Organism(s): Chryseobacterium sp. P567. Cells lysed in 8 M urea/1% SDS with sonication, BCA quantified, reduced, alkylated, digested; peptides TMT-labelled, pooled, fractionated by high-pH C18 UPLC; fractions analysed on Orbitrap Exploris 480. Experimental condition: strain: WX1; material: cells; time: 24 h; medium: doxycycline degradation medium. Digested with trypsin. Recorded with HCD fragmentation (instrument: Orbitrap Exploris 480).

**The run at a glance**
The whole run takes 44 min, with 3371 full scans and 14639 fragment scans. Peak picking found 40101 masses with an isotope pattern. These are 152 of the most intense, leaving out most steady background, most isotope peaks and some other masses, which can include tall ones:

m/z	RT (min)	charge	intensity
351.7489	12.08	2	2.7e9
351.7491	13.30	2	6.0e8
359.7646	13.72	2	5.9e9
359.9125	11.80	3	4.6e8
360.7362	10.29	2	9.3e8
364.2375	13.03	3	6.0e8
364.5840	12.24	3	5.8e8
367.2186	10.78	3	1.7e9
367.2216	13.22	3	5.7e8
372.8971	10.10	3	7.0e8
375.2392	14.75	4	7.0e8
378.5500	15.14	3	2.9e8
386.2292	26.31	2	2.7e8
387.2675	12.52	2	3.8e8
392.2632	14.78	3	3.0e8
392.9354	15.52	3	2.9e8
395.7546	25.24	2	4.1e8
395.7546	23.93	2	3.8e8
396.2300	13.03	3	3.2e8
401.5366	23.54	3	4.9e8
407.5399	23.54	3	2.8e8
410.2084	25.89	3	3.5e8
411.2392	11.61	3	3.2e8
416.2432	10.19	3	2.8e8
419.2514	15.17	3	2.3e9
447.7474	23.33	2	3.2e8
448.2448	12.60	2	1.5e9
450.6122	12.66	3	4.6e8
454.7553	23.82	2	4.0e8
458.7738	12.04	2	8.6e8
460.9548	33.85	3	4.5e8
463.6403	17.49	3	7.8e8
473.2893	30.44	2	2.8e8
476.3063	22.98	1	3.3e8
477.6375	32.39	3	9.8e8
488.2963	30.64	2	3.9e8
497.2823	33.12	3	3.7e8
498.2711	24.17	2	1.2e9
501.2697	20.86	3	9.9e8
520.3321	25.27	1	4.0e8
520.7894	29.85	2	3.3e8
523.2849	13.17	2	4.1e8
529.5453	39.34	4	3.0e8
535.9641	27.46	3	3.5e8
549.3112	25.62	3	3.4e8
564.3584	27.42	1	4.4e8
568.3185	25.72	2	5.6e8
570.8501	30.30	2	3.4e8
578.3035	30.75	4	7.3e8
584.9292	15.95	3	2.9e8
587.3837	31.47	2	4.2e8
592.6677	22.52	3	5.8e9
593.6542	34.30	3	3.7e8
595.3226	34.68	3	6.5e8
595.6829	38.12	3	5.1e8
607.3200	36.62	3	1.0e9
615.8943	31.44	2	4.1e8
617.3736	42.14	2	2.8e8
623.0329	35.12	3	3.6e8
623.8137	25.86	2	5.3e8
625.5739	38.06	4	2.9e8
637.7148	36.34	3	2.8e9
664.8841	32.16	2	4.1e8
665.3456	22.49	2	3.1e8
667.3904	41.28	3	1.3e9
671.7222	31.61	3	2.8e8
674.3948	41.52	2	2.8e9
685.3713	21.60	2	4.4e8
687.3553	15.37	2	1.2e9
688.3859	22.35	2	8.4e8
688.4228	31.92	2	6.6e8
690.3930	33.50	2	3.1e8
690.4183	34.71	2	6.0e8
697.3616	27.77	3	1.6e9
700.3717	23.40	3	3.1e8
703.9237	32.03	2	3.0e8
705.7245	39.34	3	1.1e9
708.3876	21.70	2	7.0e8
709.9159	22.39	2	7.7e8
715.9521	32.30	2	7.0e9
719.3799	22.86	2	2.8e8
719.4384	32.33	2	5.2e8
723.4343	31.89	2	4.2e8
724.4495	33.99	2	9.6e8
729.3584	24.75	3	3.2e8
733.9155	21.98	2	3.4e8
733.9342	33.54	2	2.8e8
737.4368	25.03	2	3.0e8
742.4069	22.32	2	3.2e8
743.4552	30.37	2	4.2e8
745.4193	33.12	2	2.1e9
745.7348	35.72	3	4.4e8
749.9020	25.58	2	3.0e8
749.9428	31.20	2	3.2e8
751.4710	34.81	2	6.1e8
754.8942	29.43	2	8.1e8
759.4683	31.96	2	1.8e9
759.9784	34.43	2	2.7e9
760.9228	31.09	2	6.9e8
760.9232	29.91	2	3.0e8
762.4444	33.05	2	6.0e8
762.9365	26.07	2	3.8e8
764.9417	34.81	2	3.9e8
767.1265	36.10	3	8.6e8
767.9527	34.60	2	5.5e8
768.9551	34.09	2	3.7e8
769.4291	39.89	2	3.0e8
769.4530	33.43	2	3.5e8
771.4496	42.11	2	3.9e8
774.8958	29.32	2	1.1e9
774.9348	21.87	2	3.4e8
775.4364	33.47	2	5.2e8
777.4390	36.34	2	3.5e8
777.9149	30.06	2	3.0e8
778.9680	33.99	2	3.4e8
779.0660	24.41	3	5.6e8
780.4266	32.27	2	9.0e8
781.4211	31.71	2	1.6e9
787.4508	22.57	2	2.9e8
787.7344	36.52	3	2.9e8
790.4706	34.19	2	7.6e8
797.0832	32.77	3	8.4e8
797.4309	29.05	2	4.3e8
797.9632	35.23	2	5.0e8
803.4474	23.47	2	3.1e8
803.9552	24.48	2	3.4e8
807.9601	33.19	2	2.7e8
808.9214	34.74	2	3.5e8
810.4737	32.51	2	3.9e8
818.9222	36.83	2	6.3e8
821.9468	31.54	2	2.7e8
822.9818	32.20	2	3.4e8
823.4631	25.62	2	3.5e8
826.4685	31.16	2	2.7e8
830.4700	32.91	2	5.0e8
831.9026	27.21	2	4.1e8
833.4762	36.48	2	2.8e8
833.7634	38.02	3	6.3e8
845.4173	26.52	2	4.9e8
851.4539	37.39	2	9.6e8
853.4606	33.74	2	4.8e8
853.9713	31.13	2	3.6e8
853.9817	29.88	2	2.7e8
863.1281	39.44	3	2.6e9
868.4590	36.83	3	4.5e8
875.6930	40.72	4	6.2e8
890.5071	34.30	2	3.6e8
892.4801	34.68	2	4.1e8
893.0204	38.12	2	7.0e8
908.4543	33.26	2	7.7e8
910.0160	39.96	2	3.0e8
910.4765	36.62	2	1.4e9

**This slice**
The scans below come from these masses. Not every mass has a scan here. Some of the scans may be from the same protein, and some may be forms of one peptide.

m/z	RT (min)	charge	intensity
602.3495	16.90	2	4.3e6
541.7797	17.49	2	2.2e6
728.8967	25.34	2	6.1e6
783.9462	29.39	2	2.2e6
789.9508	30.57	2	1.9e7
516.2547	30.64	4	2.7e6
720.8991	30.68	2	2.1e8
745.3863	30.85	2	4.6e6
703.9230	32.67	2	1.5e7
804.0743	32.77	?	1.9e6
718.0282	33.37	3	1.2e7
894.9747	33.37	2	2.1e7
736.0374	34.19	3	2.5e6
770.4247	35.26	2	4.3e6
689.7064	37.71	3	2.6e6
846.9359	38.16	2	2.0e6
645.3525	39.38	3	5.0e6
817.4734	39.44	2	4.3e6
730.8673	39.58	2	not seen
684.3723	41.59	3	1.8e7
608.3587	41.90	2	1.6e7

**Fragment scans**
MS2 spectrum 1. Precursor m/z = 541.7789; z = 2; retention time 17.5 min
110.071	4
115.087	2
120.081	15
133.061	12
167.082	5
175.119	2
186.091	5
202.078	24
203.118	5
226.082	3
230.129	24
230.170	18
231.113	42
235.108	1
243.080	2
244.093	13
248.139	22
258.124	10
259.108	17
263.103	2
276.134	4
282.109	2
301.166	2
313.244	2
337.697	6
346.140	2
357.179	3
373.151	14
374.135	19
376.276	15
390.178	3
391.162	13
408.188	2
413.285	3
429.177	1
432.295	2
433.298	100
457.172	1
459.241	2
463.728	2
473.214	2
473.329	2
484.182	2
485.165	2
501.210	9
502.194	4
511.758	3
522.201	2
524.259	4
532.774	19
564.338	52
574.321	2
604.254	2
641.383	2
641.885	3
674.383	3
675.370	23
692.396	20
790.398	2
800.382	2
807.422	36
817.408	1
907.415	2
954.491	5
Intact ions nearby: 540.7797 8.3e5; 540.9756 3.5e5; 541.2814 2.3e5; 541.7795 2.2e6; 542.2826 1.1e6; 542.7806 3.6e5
Assigned peaks:
ion	m/z
immonium F	120.08
cleaved tag	230.17
int(FD-CO)	235.11
int(DQ)	244.09
a2	248.14
b2-H2O	258.12
b2-NH3	259.11
int(FD)	263.10
b2	276.13
b3-H2O	373.15
b3-NH3	374.14
y1	376.28
b3	391.16
y2	433.30
b4-H2O	501.21
b4-NH3	502.19
int(FDQM)	522.20
parent-H2O++	532.77
y3	564.34
y4-H2O	674.38
y4-NH3	675.37
y4	692.40
y5-NH3	790.40
y5	807.42
y6	954.49
Assignment: QFDQMGK[TMT6plex] (99%)

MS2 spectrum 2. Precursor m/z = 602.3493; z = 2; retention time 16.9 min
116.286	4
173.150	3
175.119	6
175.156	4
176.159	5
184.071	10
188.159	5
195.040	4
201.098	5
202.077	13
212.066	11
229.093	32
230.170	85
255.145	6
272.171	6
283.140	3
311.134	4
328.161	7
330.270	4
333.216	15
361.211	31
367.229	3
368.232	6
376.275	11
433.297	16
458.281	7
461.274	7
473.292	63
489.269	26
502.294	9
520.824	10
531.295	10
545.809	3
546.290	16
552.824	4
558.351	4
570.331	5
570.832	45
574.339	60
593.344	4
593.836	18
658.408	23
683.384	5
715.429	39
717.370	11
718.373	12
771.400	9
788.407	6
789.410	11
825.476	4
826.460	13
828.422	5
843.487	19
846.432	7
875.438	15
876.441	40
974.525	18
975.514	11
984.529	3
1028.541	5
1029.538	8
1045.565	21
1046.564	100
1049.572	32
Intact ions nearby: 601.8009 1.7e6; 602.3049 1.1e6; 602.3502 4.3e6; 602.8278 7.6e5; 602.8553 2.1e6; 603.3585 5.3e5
Assigned peaks:
ion	m/z
cleaved tag	230.17
int(QGP)	283.14
a1	333.22
b1	361.21
y1	376.28
y2	433.30
a2	461.27
b2	489.27
b3	546.29
parent-H2O++	593.34
parent-NH3++	593.84
y4	658.41
y5	715.43
b5	771.40
y6-NH3	826.46
b6	828.42
y6	843.49
Assignment: [TMT6plex]-MQGPQGK[TMT6plex] (95%)

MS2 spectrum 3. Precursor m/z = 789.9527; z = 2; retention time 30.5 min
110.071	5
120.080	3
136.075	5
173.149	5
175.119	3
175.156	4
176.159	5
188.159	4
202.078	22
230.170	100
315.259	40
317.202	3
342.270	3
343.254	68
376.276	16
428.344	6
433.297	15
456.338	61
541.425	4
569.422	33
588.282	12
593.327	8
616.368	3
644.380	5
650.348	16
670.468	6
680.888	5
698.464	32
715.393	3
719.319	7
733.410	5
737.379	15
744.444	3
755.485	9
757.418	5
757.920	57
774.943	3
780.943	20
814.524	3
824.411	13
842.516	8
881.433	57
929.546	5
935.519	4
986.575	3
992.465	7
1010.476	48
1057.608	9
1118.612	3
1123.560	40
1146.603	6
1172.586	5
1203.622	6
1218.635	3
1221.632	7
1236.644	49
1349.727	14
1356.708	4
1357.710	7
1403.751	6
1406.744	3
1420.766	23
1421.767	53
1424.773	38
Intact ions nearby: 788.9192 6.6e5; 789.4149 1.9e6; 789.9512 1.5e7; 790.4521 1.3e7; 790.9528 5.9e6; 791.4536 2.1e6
Assigned peaks:
ion	m/z
cleaved tag	230.17
a1	315.26
b1	343.25
y1	376.28
a2	428.34
y2	433.30
b2	456.34
a3	541.43
b3	569.42
y3	593.33
y4	650.35
a4	670.47
b4	698.46
y5	737.38
b5	755.49
parent-H2O++	780.94
a6	814.52
y6	824.41
b6	842.52
y7	881.43
b7	929.55
b8	986.58
y8-H2O	992.47
y8	1010.48
a9	1118.61
y9	1123.56
b9	1146.60
b10	1203.62
y10-H2O	1218.64
y10	1236.64
Assignment: [TMT6plex]-ILLEGSSGC[Carbamidomethyl]GK[TMT6plex] (99%)

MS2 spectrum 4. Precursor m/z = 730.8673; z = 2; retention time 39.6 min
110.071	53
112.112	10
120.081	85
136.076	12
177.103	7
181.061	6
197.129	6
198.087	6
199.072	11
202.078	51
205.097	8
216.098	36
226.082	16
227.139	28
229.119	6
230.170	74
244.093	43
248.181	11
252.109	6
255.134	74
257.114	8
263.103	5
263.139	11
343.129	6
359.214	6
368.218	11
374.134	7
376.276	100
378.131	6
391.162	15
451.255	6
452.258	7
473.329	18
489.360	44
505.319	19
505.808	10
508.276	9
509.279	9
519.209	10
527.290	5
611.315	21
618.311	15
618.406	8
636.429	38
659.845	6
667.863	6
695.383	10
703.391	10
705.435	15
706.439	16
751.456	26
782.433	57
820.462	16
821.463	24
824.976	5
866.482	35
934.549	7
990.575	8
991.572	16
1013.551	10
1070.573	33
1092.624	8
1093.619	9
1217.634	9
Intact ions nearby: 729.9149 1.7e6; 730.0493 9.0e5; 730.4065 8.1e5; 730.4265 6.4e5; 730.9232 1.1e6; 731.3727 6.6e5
Assigned peaks:
ion	m/z
immonium F	120.08
a2	216.10
b2-H2O	226.08
cleaved tag	230.17
b2	244.09
b3-NH3	374.13
y1	376.28
int(FDD)	378.13
b3	391.16
y2	489.36
y3	636.43
y4	751.46
y5	866.48
y6	1013.55
y7	1070.57
y8	1217.63
Assignment: NEFGFDDFLK[TMT6plex] (99%)

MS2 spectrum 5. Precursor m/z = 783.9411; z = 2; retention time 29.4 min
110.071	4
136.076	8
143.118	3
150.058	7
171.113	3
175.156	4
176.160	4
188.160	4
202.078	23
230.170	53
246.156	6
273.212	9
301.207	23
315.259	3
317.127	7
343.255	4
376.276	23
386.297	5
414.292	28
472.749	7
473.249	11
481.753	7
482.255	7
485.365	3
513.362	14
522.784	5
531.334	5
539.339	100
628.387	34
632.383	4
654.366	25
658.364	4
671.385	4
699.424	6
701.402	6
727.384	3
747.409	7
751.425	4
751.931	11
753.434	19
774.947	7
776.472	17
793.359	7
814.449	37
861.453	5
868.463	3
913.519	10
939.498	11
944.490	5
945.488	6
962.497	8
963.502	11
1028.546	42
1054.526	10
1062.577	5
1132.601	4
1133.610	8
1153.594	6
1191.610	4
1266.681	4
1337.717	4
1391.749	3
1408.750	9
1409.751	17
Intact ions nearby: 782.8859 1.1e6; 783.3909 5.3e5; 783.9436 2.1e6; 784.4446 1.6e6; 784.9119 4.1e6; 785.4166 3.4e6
Assigned peaks:
ion	m/z
immonium Y	136.08
cleaved tag	230.17
a1	273.21
b1	301.21
y1	376.28
a2	386.30
b2	414.29
a3	485.37
b3	513.36
y2	539.34
b4	628.39
y3	654.37
b5	699.42
y4	753.43
b6	814.45
y5	868.46
b7	913.52
y6	939.50
b8	1028.55
y7	1054.53
y8	1153.59
b9	1191.61
y9	1266.68
Assignment: [TMT6plex]-ALVDADVN[Deamidated]YK[TMT6plex] (99%)

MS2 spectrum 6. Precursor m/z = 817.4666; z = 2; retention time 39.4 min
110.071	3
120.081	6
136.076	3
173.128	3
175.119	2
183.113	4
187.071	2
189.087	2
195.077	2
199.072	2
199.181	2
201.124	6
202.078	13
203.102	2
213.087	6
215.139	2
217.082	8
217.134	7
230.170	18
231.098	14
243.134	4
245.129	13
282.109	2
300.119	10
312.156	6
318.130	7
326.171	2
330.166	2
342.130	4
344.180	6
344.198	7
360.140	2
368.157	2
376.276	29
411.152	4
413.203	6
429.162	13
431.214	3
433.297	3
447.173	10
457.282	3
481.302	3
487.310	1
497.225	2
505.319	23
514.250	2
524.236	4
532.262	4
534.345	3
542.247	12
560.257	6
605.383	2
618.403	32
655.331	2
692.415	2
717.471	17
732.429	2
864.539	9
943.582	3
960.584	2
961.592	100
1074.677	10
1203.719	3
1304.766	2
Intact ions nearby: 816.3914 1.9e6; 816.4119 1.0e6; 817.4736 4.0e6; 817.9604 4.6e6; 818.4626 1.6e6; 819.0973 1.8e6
Assigned peaks:
ion	m/z
immonium F	120.08
a2	173.13
b2-H2O	183.11
int(SE-CO)	189.09
int(SE-H2O)	199.07
b2	201.12
int(ET-CO)	203.10
int(ET-H2O)	213.09
int(EL-CO)	215.14
int(SE)	217.08
int(PF-CO)	217.13
cleaved tag	230.17
int(ET)	231.10
int(EL)	243.13
int(PF)	245.13
int(SET-H2O)	300.12
b3-H2O	312.16
int(SET)	318.13
int(TEL-H2O)	326.17
b3	330.17
int(ETE-H2O)	342.13
int(TEL)	344.18
int(PFV)	344.20
int(ETE)	360.14
y1	376.28
b4-H2O	413.20
b4	431.21
int(SETE)	447.17
int(LPFV)	457.28
y6++	481.30
y2-H2O	487.31
y2	505.32
a5	532.26
b5-H2O	542.25
b5	560.26
y3	618.40
b6-H2O	655.33
y4	717.47
y5	864.54
y6-H2O	943.58
y6	961.59
y7	1074.68
y8	1203.72
y9	1304.77
Assignment: ISETELPFVLEK[TMT6plex] (99%)

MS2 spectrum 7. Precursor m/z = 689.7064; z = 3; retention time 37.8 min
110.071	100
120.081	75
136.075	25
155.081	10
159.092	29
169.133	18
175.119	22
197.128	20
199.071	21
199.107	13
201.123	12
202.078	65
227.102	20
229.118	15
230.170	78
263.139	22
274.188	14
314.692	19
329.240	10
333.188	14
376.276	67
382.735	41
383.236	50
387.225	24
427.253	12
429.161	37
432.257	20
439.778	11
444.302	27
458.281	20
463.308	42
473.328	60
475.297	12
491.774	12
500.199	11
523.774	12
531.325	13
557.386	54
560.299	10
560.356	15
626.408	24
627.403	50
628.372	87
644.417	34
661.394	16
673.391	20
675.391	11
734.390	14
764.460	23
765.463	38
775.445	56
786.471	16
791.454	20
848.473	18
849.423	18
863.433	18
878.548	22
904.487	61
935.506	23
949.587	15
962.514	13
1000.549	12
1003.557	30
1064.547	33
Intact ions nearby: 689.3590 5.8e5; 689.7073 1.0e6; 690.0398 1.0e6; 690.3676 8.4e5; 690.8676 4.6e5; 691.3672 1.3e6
Assigned peaks:
ion	m/z
immonium F	120.08
y1	175.12
cleaved tag	230.17
y6++	314.69
y3	333.19
y4	432.26
b2	444.30
y5	531.33
b3	557.39
b4-H2O	626.41
y6	628.37
b4	644.42
y7	775.45
b5	791.45
b6	848.47
y8	904.49
b7	935.51
b8-CH4SO	1000.55
y9	1003.56
b8	1064.55
Assignment: [TMT6plex]-TLLSM[Oxidation]GSEVEFPVVASR (99%)

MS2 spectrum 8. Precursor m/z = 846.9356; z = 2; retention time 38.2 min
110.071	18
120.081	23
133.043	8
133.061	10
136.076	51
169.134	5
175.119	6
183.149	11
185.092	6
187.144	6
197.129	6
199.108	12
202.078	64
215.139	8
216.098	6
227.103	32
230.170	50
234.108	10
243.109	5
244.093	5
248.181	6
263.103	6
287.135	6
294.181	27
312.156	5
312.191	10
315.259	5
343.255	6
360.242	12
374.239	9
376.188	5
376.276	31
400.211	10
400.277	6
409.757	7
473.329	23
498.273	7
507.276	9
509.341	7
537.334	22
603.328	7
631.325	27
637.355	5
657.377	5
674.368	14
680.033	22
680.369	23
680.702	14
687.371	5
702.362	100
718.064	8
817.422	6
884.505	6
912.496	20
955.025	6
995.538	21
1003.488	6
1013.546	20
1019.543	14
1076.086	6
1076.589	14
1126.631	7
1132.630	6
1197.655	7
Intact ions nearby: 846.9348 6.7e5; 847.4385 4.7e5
Assigned peaks:
ion	m/z
immonium F	120.08
y1	133.06
y2-H2O	216.10
cleaved tag	230.17
y2	234.11
y3-H2O	287.14
int(PIT-H2O)	294.18
int(PIT)	312.19
int(LFD)	376.19
a5	603.33
b5	631.33
a6	674.37
int(PITLFD)	687.37
b6	702.36
a8	884.51
b8	912.50
b9-H2O	995.54
b9	1013.55
b10	1126.63
Assignment: [TMT6plex]-GESGAAPITLFDATN (99%)

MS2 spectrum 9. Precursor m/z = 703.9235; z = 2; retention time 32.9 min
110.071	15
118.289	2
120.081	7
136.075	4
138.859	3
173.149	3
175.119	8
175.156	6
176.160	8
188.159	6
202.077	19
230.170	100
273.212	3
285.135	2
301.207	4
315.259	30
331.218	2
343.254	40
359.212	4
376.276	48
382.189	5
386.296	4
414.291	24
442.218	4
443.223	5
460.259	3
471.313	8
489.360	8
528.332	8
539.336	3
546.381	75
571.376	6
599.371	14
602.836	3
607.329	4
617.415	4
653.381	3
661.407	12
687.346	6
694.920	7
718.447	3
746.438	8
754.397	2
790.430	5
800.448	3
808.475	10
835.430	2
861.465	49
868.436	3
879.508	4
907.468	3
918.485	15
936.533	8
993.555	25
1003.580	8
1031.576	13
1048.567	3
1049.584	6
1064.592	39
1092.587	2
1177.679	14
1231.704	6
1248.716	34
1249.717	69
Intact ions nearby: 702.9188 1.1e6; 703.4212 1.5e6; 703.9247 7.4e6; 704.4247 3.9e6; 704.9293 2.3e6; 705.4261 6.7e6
Assigned peaks:
ion	m/z
immonium F	120.08
cleaved tag	230.17
a1	315.26
b1	343.25
y1	376.28
a2	386.30
b2	414.29
y7-NH3++	460.26
b3	471.31
y2	489.36
b4	528.33
y3	546.38
a5	571.38
b5	599.37
y4	661.41
parent-H2O++	694.92
a6	718.45
b6	746.44
y5	808.48
b7	861.47
y6	879.51
b8	918.49
y7	936.53
y8	993.56
a9	1003.58
b9	1031.58
y9	1064.59
Assignment: [TMT6plex]-IAGGAFDGIK[TMT6plex] (99%)

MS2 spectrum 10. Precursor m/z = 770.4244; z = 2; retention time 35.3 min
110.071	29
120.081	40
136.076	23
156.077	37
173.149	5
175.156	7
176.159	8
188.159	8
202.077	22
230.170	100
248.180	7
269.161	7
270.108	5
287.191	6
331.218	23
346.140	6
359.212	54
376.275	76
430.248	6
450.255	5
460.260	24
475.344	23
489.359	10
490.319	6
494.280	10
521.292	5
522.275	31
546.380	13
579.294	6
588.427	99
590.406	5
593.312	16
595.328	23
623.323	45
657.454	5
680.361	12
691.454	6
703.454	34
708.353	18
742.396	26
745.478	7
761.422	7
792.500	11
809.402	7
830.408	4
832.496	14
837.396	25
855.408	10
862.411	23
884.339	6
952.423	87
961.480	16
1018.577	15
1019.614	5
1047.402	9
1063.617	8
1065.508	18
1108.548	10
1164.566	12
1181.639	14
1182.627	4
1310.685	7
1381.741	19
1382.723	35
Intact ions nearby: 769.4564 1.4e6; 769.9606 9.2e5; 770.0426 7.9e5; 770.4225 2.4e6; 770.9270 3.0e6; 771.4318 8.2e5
Assigned peaks:
ion	m/z
immonium Y	136.08
cleaved tag	230.17
a1	331.22
b1	359.21
y1	376.28
y2	475.34
a2	494.28
b2	522.28
y3	588.43
a3	680.36
y4	703.45
b3	708.35
parent-H2O++	761.42
a4	809.40
y5	832.50
b4	837.40
b5	952.42
y6	1018.58
b6	1065.51
b7	1164.57
y7	1181.64
Assignment: [TMT6plex]-EYWEN[Deamidated]LVK[TMT6plex] (99%)

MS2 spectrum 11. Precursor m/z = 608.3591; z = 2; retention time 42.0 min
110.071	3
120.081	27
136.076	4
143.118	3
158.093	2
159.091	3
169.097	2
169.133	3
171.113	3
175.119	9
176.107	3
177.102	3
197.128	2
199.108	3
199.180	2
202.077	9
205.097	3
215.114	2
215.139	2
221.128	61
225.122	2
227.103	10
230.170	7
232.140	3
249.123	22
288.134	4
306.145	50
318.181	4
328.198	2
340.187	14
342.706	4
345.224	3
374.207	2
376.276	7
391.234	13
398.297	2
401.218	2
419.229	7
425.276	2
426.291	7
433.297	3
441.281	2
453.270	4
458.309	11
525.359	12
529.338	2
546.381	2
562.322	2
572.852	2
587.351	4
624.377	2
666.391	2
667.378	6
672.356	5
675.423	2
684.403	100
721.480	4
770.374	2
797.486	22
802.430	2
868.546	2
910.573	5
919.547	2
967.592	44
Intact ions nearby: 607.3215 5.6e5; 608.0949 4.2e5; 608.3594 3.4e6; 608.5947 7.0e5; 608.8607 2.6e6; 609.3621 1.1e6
Assigned peaks:
ion	m/z
immonium F	120.08
int(GL-CO)	143.12
y1-NH3	158.09
int(GL)	171.11
y1	175.12
int(FG-CO)	177.10
int(PE-CO)	199.11
int(FG)	205.10
y2-NH3	215.11
a2	221.13
int(PE)	227.10
y2	232.14
b2	249.12
b3-H2O	288.13
b3	306.15
int(FGL)	318.18
y3-NH3	328.20
int(IPE)	340.19
y6++	342.71
y3	345.22
a4	391.23
b4-H2O	401.22
b4	419.23
y4-NH3	441.28
int(LIPE)	453.27
y4	458.31
y5	587.35
y6-H2O	666.39
y6-NH3	667.38
y6	684.40
y7	797.49
y8	910.57
y9	967.59
Assignment: TFGLIPELLGR (99%)

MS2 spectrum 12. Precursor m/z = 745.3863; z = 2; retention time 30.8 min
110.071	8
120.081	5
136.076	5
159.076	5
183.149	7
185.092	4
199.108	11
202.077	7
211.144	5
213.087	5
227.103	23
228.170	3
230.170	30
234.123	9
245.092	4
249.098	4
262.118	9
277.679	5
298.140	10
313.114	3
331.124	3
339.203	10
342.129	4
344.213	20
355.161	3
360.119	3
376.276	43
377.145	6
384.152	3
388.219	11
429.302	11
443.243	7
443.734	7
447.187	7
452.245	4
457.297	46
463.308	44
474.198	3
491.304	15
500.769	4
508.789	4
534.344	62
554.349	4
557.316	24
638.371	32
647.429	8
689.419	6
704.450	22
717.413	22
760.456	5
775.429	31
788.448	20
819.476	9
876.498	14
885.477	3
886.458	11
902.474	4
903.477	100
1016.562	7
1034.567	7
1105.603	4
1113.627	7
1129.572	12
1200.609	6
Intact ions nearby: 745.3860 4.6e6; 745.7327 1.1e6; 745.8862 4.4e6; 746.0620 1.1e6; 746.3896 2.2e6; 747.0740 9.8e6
Assigned peaks:
ion	m/z
immonium H	110.07
immonium F	120.08
int(PL-CO)	183.15
int(DP-CO)	185.09
int(PL)	211.14
int(DP)	213.09
cleaved tag	230.17
a2	234.12
b2-NH3	245.09
b2	262.12
int(PLQ)	339.20
b3-NH3	360.12
y1	376.28
b3	377.15
y5-H2O++	443.24
y5-NH3++	443.73
y5++	452.25
b4	474.20
y2	491.30
y6++	508.79
y7++	557.32
y3	638.37
y4	775.43
y5-H2O	885.48
y5-NH3	886.46
y7	1113.63
Assignment: NFDPLQHFDK[TMT6plex] (99%)

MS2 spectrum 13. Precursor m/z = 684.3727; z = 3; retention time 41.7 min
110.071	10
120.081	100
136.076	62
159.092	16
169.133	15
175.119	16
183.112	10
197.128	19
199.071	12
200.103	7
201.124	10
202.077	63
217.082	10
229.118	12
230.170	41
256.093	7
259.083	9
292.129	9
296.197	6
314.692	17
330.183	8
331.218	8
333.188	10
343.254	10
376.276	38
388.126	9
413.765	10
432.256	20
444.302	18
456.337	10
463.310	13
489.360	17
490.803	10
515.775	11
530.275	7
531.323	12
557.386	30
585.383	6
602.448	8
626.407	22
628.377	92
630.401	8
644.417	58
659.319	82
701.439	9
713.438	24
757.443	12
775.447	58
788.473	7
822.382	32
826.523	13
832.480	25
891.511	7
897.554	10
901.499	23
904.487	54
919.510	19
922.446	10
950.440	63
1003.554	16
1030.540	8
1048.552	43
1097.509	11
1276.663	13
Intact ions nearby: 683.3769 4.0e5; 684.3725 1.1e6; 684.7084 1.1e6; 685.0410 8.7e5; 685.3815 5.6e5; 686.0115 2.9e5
Against scan 7, this peptide measures about 16.00 Da lighter. Recurring here: scan 7's y1, y3, y4, y5, y6, y6++, y8 and y9. Shifted by that mass: that scan's b6 to 832.48, b7 to 919.51, b8 to 1048.55.
Assigned peaks:
ion	m/z
immonium F	120.08
int(PV-CO)	169.13
y1	175.12
int(LS-H2O)	183.11
int(PV)	197.13
int(SE-H2O)	199.07
int(LS)	201.12
int(SE)	217.08
int(EV)	229.12
cleaved tag	230.17
int(PVV)	296.20
y6++	314.69
b1	331.22
y3	333.19
y4	432.26
b2	444.30
y5	531.32
b3	557.39
b4-H2O	626.41
y6	628.38
b4	644.42
b5-H2O	757.44
b6	832.48
a7	891.51
b7-H2O	901.50
y8	904.49
b7	919.51
y9	1003.55
b8-H2O	1030.54
b8	1048.55
b10	1276.66
Assignment: [TMT6plex]-TLLSMGSEVEFPVVASR (99%)

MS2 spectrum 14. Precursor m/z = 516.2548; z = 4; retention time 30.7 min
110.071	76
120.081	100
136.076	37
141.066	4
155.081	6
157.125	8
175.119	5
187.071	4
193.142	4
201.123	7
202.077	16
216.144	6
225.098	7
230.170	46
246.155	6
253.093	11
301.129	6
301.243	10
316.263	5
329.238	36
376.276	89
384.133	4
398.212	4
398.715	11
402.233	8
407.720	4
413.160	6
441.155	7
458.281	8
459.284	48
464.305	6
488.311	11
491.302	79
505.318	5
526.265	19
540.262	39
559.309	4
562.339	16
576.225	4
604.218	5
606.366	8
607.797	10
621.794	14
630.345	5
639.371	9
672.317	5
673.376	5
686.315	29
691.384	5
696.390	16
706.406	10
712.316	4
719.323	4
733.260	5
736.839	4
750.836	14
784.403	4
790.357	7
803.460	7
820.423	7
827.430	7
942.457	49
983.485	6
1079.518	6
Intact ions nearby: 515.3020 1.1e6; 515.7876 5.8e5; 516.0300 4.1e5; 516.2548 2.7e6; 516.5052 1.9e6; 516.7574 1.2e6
Assigned peaks:
ion	m/z
immonium H	110.07
immonium F	120.08
immonium Y	136.08
int(AD)	187.07
int(DH-CO)	225.10
cleaved tag	230.17
y2++	246.16
int(DH)	253.09
int(HY)	301.13
a1	301.24
b1	329.24
y1	376.28
int(MDH)	384.13
int(GMDH)	441.16
a2	464.31
y2	491.30
b7++	540.26
y3	562.34
b8++	621.79
b3	639.37
y4-H2O	673.38
b9++	686.32
y4	691.38
b4	696.39
y10++	712.32
b10++	750.84
y5	820.42
b5	827.43
b6	942.46
y6	983.49
b7	1079.52
Assignment: [TMT6plex]-VYFGMDHYEEADK[TMT6plex] (99%)

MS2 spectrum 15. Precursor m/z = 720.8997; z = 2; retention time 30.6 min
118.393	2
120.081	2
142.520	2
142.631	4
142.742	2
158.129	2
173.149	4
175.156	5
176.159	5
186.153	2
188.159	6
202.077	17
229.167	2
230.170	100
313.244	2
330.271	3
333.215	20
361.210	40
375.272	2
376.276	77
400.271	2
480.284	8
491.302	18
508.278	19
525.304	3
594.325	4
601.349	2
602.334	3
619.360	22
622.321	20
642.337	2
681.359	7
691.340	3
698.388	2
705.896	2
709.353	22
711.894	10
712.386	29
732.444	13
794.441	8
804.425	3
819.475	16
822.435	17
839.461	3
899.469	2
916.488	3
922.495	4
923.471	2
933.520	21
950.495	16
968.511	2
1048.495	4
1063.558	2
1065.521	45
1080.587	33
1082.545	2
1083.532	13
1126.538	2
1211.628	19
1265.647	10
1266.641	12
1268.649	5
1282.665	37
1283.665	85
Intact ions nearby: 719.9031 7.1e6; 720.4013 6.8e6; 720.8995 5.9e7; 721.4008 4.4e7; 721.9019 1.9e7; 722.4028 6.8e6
Assigned peaks:
ion	m/z
immonium F	120.08
cleaved tag	230.17
a1	333.22
b1	361.21
y1	376.28
a2	480.28
y2	491.30
b2	508.28
a3	594.33
y3-H2O	601.35
y3-NH3	602.33
y3	619.36
b3	622.32
a4	681.36
b4-H2O	691.34
b4	709.35
parent-H2O++	711.89
parent-NH3++	712.39
y4	732.44
a5	794.44
b5-H2O	804.43
y5	819.48
b5	822.44
y6-NH3	916.49
a6	922.50
y6	933.52
b6	950.50
b7-NH3	1048.50
y7-NH3	1063.56
b7	1065.52
y7	1080.59
Assignment: [TMT6plex]-MFNSLQDK[TMT6plex] (99%)

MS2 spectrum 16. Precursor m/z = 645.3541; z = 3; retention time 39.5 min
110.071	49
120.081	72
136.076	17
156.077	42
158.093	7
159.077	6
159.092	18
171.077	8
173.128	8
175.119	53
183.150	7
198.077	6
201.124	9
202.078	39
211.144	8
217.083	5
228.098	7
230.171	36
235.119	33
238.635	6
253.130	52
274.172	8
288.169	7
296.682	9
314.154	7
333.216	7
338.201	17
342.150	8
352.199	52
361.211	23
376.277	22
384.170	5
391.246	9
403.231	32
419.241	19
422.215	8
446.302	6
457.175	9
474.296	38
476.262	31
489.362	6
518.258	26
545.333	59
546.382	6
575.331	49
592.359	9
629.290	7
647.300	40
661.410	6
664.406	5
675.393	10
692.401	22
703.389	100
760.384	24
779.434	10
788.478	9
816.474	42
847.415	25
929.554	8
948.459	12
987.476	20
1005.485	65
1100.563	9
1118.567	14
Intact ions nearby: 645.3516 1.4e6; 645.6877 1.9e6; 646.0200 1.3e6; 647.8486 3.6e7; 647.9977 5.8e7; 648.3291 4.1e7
Assigned peaks: none made
Assignment: unassigned

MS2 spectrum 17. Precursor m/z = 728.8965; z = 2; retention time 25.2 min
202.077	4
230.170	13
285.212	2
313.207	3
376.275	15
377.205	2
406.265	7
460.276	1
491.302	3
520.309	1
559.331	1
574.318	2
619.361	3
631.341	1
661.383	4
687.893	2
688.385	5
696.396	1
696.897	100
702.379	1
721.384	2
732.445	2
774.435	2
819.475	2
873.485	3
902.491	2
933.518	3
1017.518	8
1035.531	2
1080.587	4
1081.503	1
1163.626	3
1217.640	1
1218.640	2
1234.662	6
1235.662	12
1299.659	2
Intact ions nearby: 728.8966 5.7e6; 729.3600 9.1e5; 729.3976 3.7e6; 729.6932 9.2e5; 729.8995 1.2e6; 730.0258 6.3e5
Relative to scan 15, the neutral mass is about 15.99 Da heavier. The peaks in common include scan 15's y1, y2, y3, y4, y5, y6 and y7. Shifted by that mass: scan 15's b1 to 377.21.
Assigned peaks:
ion	m/z
cleaved tag	230.17
y1	376.28
b1	377.21
b2-CH4SO	460.28
y2	491.30
b3-CH4SO	574.32
y3	619.36
parent-CH4SO++	696.90
y4	732.45
b5-CH4SO	774.44
y5	819.48
b6-CH4SO	902.49
y6	933.52
b7-CH4SO	1017.52
y7	1080.59
Assignment: [TMT6plex]-M[Oxidation]FNSLQDK[TMT6plex] (99%)

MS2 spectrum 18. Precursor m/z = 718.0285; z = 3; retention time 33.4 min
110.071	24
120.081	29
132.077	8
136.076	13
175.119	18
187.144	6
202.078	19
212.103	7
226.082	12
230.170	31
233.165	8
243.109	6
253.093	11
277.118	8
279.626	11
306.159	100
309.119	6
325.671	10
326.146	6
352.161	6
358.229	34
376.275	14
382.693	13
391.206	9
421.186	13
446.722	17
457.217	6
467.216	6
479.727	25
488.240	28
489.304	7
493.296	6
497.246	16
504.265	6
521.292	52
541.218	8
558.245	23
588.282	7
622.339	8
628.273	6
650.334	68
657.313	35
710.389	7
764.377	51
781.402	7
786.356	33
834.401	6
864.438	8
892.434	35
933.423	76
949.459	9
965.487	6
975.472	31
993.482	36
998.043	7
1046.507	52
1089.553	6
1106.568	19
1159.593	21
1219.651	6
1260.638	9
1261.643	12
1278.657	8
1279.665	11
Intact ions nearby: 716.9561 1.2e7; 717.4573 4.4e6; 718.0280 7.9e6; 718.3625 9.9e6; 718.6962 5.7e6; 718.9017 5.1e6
Assigned peaks:
ion	m/z
immonium H	110.07
immonium F	120.08
immonium Y	136.08
y1	175.12
cleaved tag	230.17
int(NQ)	243.11
int(HD)	253.09
int(FE)	277.12
y4++	279.63
y2	306.16
int(VHD)	352.16
b1	358.23
y3	421.19
y7++	467.22
a2	493.30
b2-NH3	504.27
b2	521.29
y4-NH3	541.22
y4	558.25
a3	622.34
b3	650.33
y5	657.31
b4	764.38
y6	786.36
a5	864.44
b5	892.43
y7	933.42
a6	965.49
b6-H2O	975.47
b6	993.48
y8	1046.51
b7	1106.57
y9	1159.59
b8	1219.65
y10	1260.64
y10 isotope	1261.64
Assignment: [TMT6plex]-QYENQTLIFEVHDMR (50%); [TMT6plex]-QYENQTLLFEVHDMR (50%)
Mass alone cannot separate the I and L versions.

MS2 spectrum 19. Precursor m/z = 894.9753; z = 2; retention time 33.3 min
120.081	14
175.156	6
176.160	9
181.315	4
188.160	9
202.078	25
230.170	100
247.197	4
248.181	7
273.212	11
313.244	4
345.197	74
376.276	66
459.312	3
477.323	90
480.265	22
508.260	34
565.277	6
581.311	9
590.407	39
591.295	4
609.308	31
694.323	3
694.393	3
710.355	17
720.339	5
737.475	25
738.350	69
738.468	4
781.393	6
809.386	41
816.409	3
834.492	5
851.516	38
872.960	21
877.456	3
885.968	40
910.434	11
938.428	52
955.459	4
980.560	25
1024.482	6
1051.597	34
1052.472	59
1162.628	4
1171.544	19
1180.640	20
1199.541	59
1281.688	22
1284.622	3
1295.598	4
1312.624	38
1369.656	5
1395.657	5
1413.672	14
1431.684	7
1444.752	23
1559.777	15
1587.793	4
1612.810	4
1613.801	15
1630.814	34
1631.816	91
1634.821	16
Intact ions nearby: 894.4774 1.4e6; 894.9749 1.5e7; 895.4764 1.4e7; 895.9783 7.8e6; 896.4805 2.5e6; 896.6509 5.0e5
Assigned peaks:
ion	m/z
immonium F	120.08
cleaved tag	230.17
b1	345.20
y1	376.28
y2-H2O	459.31
y2	477.32
a2	480.27
b2	508.26
a3	581.31
y3	590.41
b3-H2O	591.30
b3	609.31
a4	710.36
b4-H2O	720.34
y4	737.48
b4	738.35
a5	781.39
b5	809.39
y5-NH3	834.49
y5	851.52
parent-H2O++	885.97
a6	910.43
b6	938.43
y6	980.56
a7	1024.48
y7	1051.60
b7	1052.47
y8-H2O	1162.63
a8	1171.54
y8	1180.64
b8	1199.54
y9	1281.69
a9	1284.62
b9-NH3	1295.60
b9	1312.62
b10-H2O	1395.66
b10	1413.67
y10	1444.75
Assignment: [TMT6plex]-DYTEAENFITK[TMT6plex] (99%)

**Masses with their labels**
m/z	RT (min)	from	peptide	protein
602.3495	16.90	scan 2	[TMT6plex]-MQGPQGK[TMT6plex]	ffh
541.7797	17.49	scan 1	QFDQMGK[TMT6plex]	ffh
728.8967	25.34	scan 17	[TMT6plex]-M[Oxidation]FNSLQDK[TMT6plex]	ffh
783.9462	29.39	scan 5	[TMT6plex]-ALVDADVN[Deamidated]YK[TMT6plex]	ffh
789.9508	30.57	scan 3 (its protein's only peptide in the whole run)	[TMT6plex]-ILLEGSSGC[Carbamidomethyl]GK[TMT6plex]	AAA family ATPase (A0A411DLA8) (rests on one peptide)
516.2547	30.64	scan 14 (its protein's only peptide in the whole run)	[TMT6plex]-VYFGMDHYEEADK[TMT6plex]	yaiO (rests on one peptide)
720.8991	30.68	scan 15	[TMT6plex]-MFNSLQDK[TMT6plex]	ffh
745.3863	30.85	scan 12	NFDPLQHFDK[TMT6plex]	fabF
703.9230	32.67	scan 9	[TMT6plex]-IAGGAFDGIK[TMT6plex]	clpX
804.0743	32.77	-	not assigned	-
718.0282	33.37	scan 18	[TMT6plex]-QYENQTLIFEVHDMR (I or L uncertain)	Class I SAM-dependent methyltransferase (A0AAD0Z082)
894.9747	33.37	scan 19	[TMT6plex]-DYTEAENFITK[TMT6plex]	Class I SAM-dependent methyltransferase (A0AAD0Z082)
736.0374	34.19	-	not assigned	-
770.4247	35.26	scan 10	[TMT6plex]-EYWEN[Deamidated]LVK[TMT6plex]	fabF
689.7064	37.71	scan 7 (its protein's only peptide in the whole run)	[TMT6plex]-TLLSM[Oxidation]GSEVEFPVVASR	Hydrolase Nlp/P60 (A0A411DHW9) (rests on one peptide)
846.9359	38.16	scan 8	[TMT6plex]-GESGAAPITLFDATN	fabF
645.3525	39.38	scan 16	not assigned	-
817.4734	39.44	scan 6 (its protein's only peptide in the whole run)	ISETELPFVLEK[TMT6plex]	Glycosyltransferase (A0A411DR49) (rests on one peptide)
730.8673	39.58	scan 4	NEFGFDDFLK[TMT6plex]	ffh
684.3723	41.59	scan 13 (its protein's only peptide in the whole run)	[TMT6plex]-TLLSMGSEVEFPVVASR	Hydrolase Nlp/P60 (A0A411DHW9) (rests on one peptide)
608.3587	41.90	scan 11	TFGLIPELLGR	clpX

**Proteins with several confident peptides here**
- Scans 1, 2, 4, 5, 15 and 17: 5 peptides of Signal recognition particle protein (ffh, A0A411DI84, Chryseobacterium indologenes). These scans cover residues 1-8, 37-46, 325-334, 415-421 and 426-432 of its 453 residues.
- Scans 8, 10 and 12: 3 peptides of 3-oxoacyl-[acyl-carrier-protein] synthase 2 (fabF, A0A1Z3W4X1, Chryseobacterium indologenes). These scans cover residues 23-45 and 56-65 of its 414 residues.
- Scans 9 and 11: 2 peptides of ATP-dependent Clp protease ATP-binding subunit ClpX (clpX, A0A411DSL8, Chryseobacterium indologenes). These scans cover residues 240-249 and 288-298 of its 395 residues.
- Scans 18 and 19: 2 peptides of Class I SAM-dependent methyltransferase (EG352_21875, A0AAD0Z082, Chryseobacterium indologenes). These scans cover residues 21-31 and 80-94 of its 241 residues.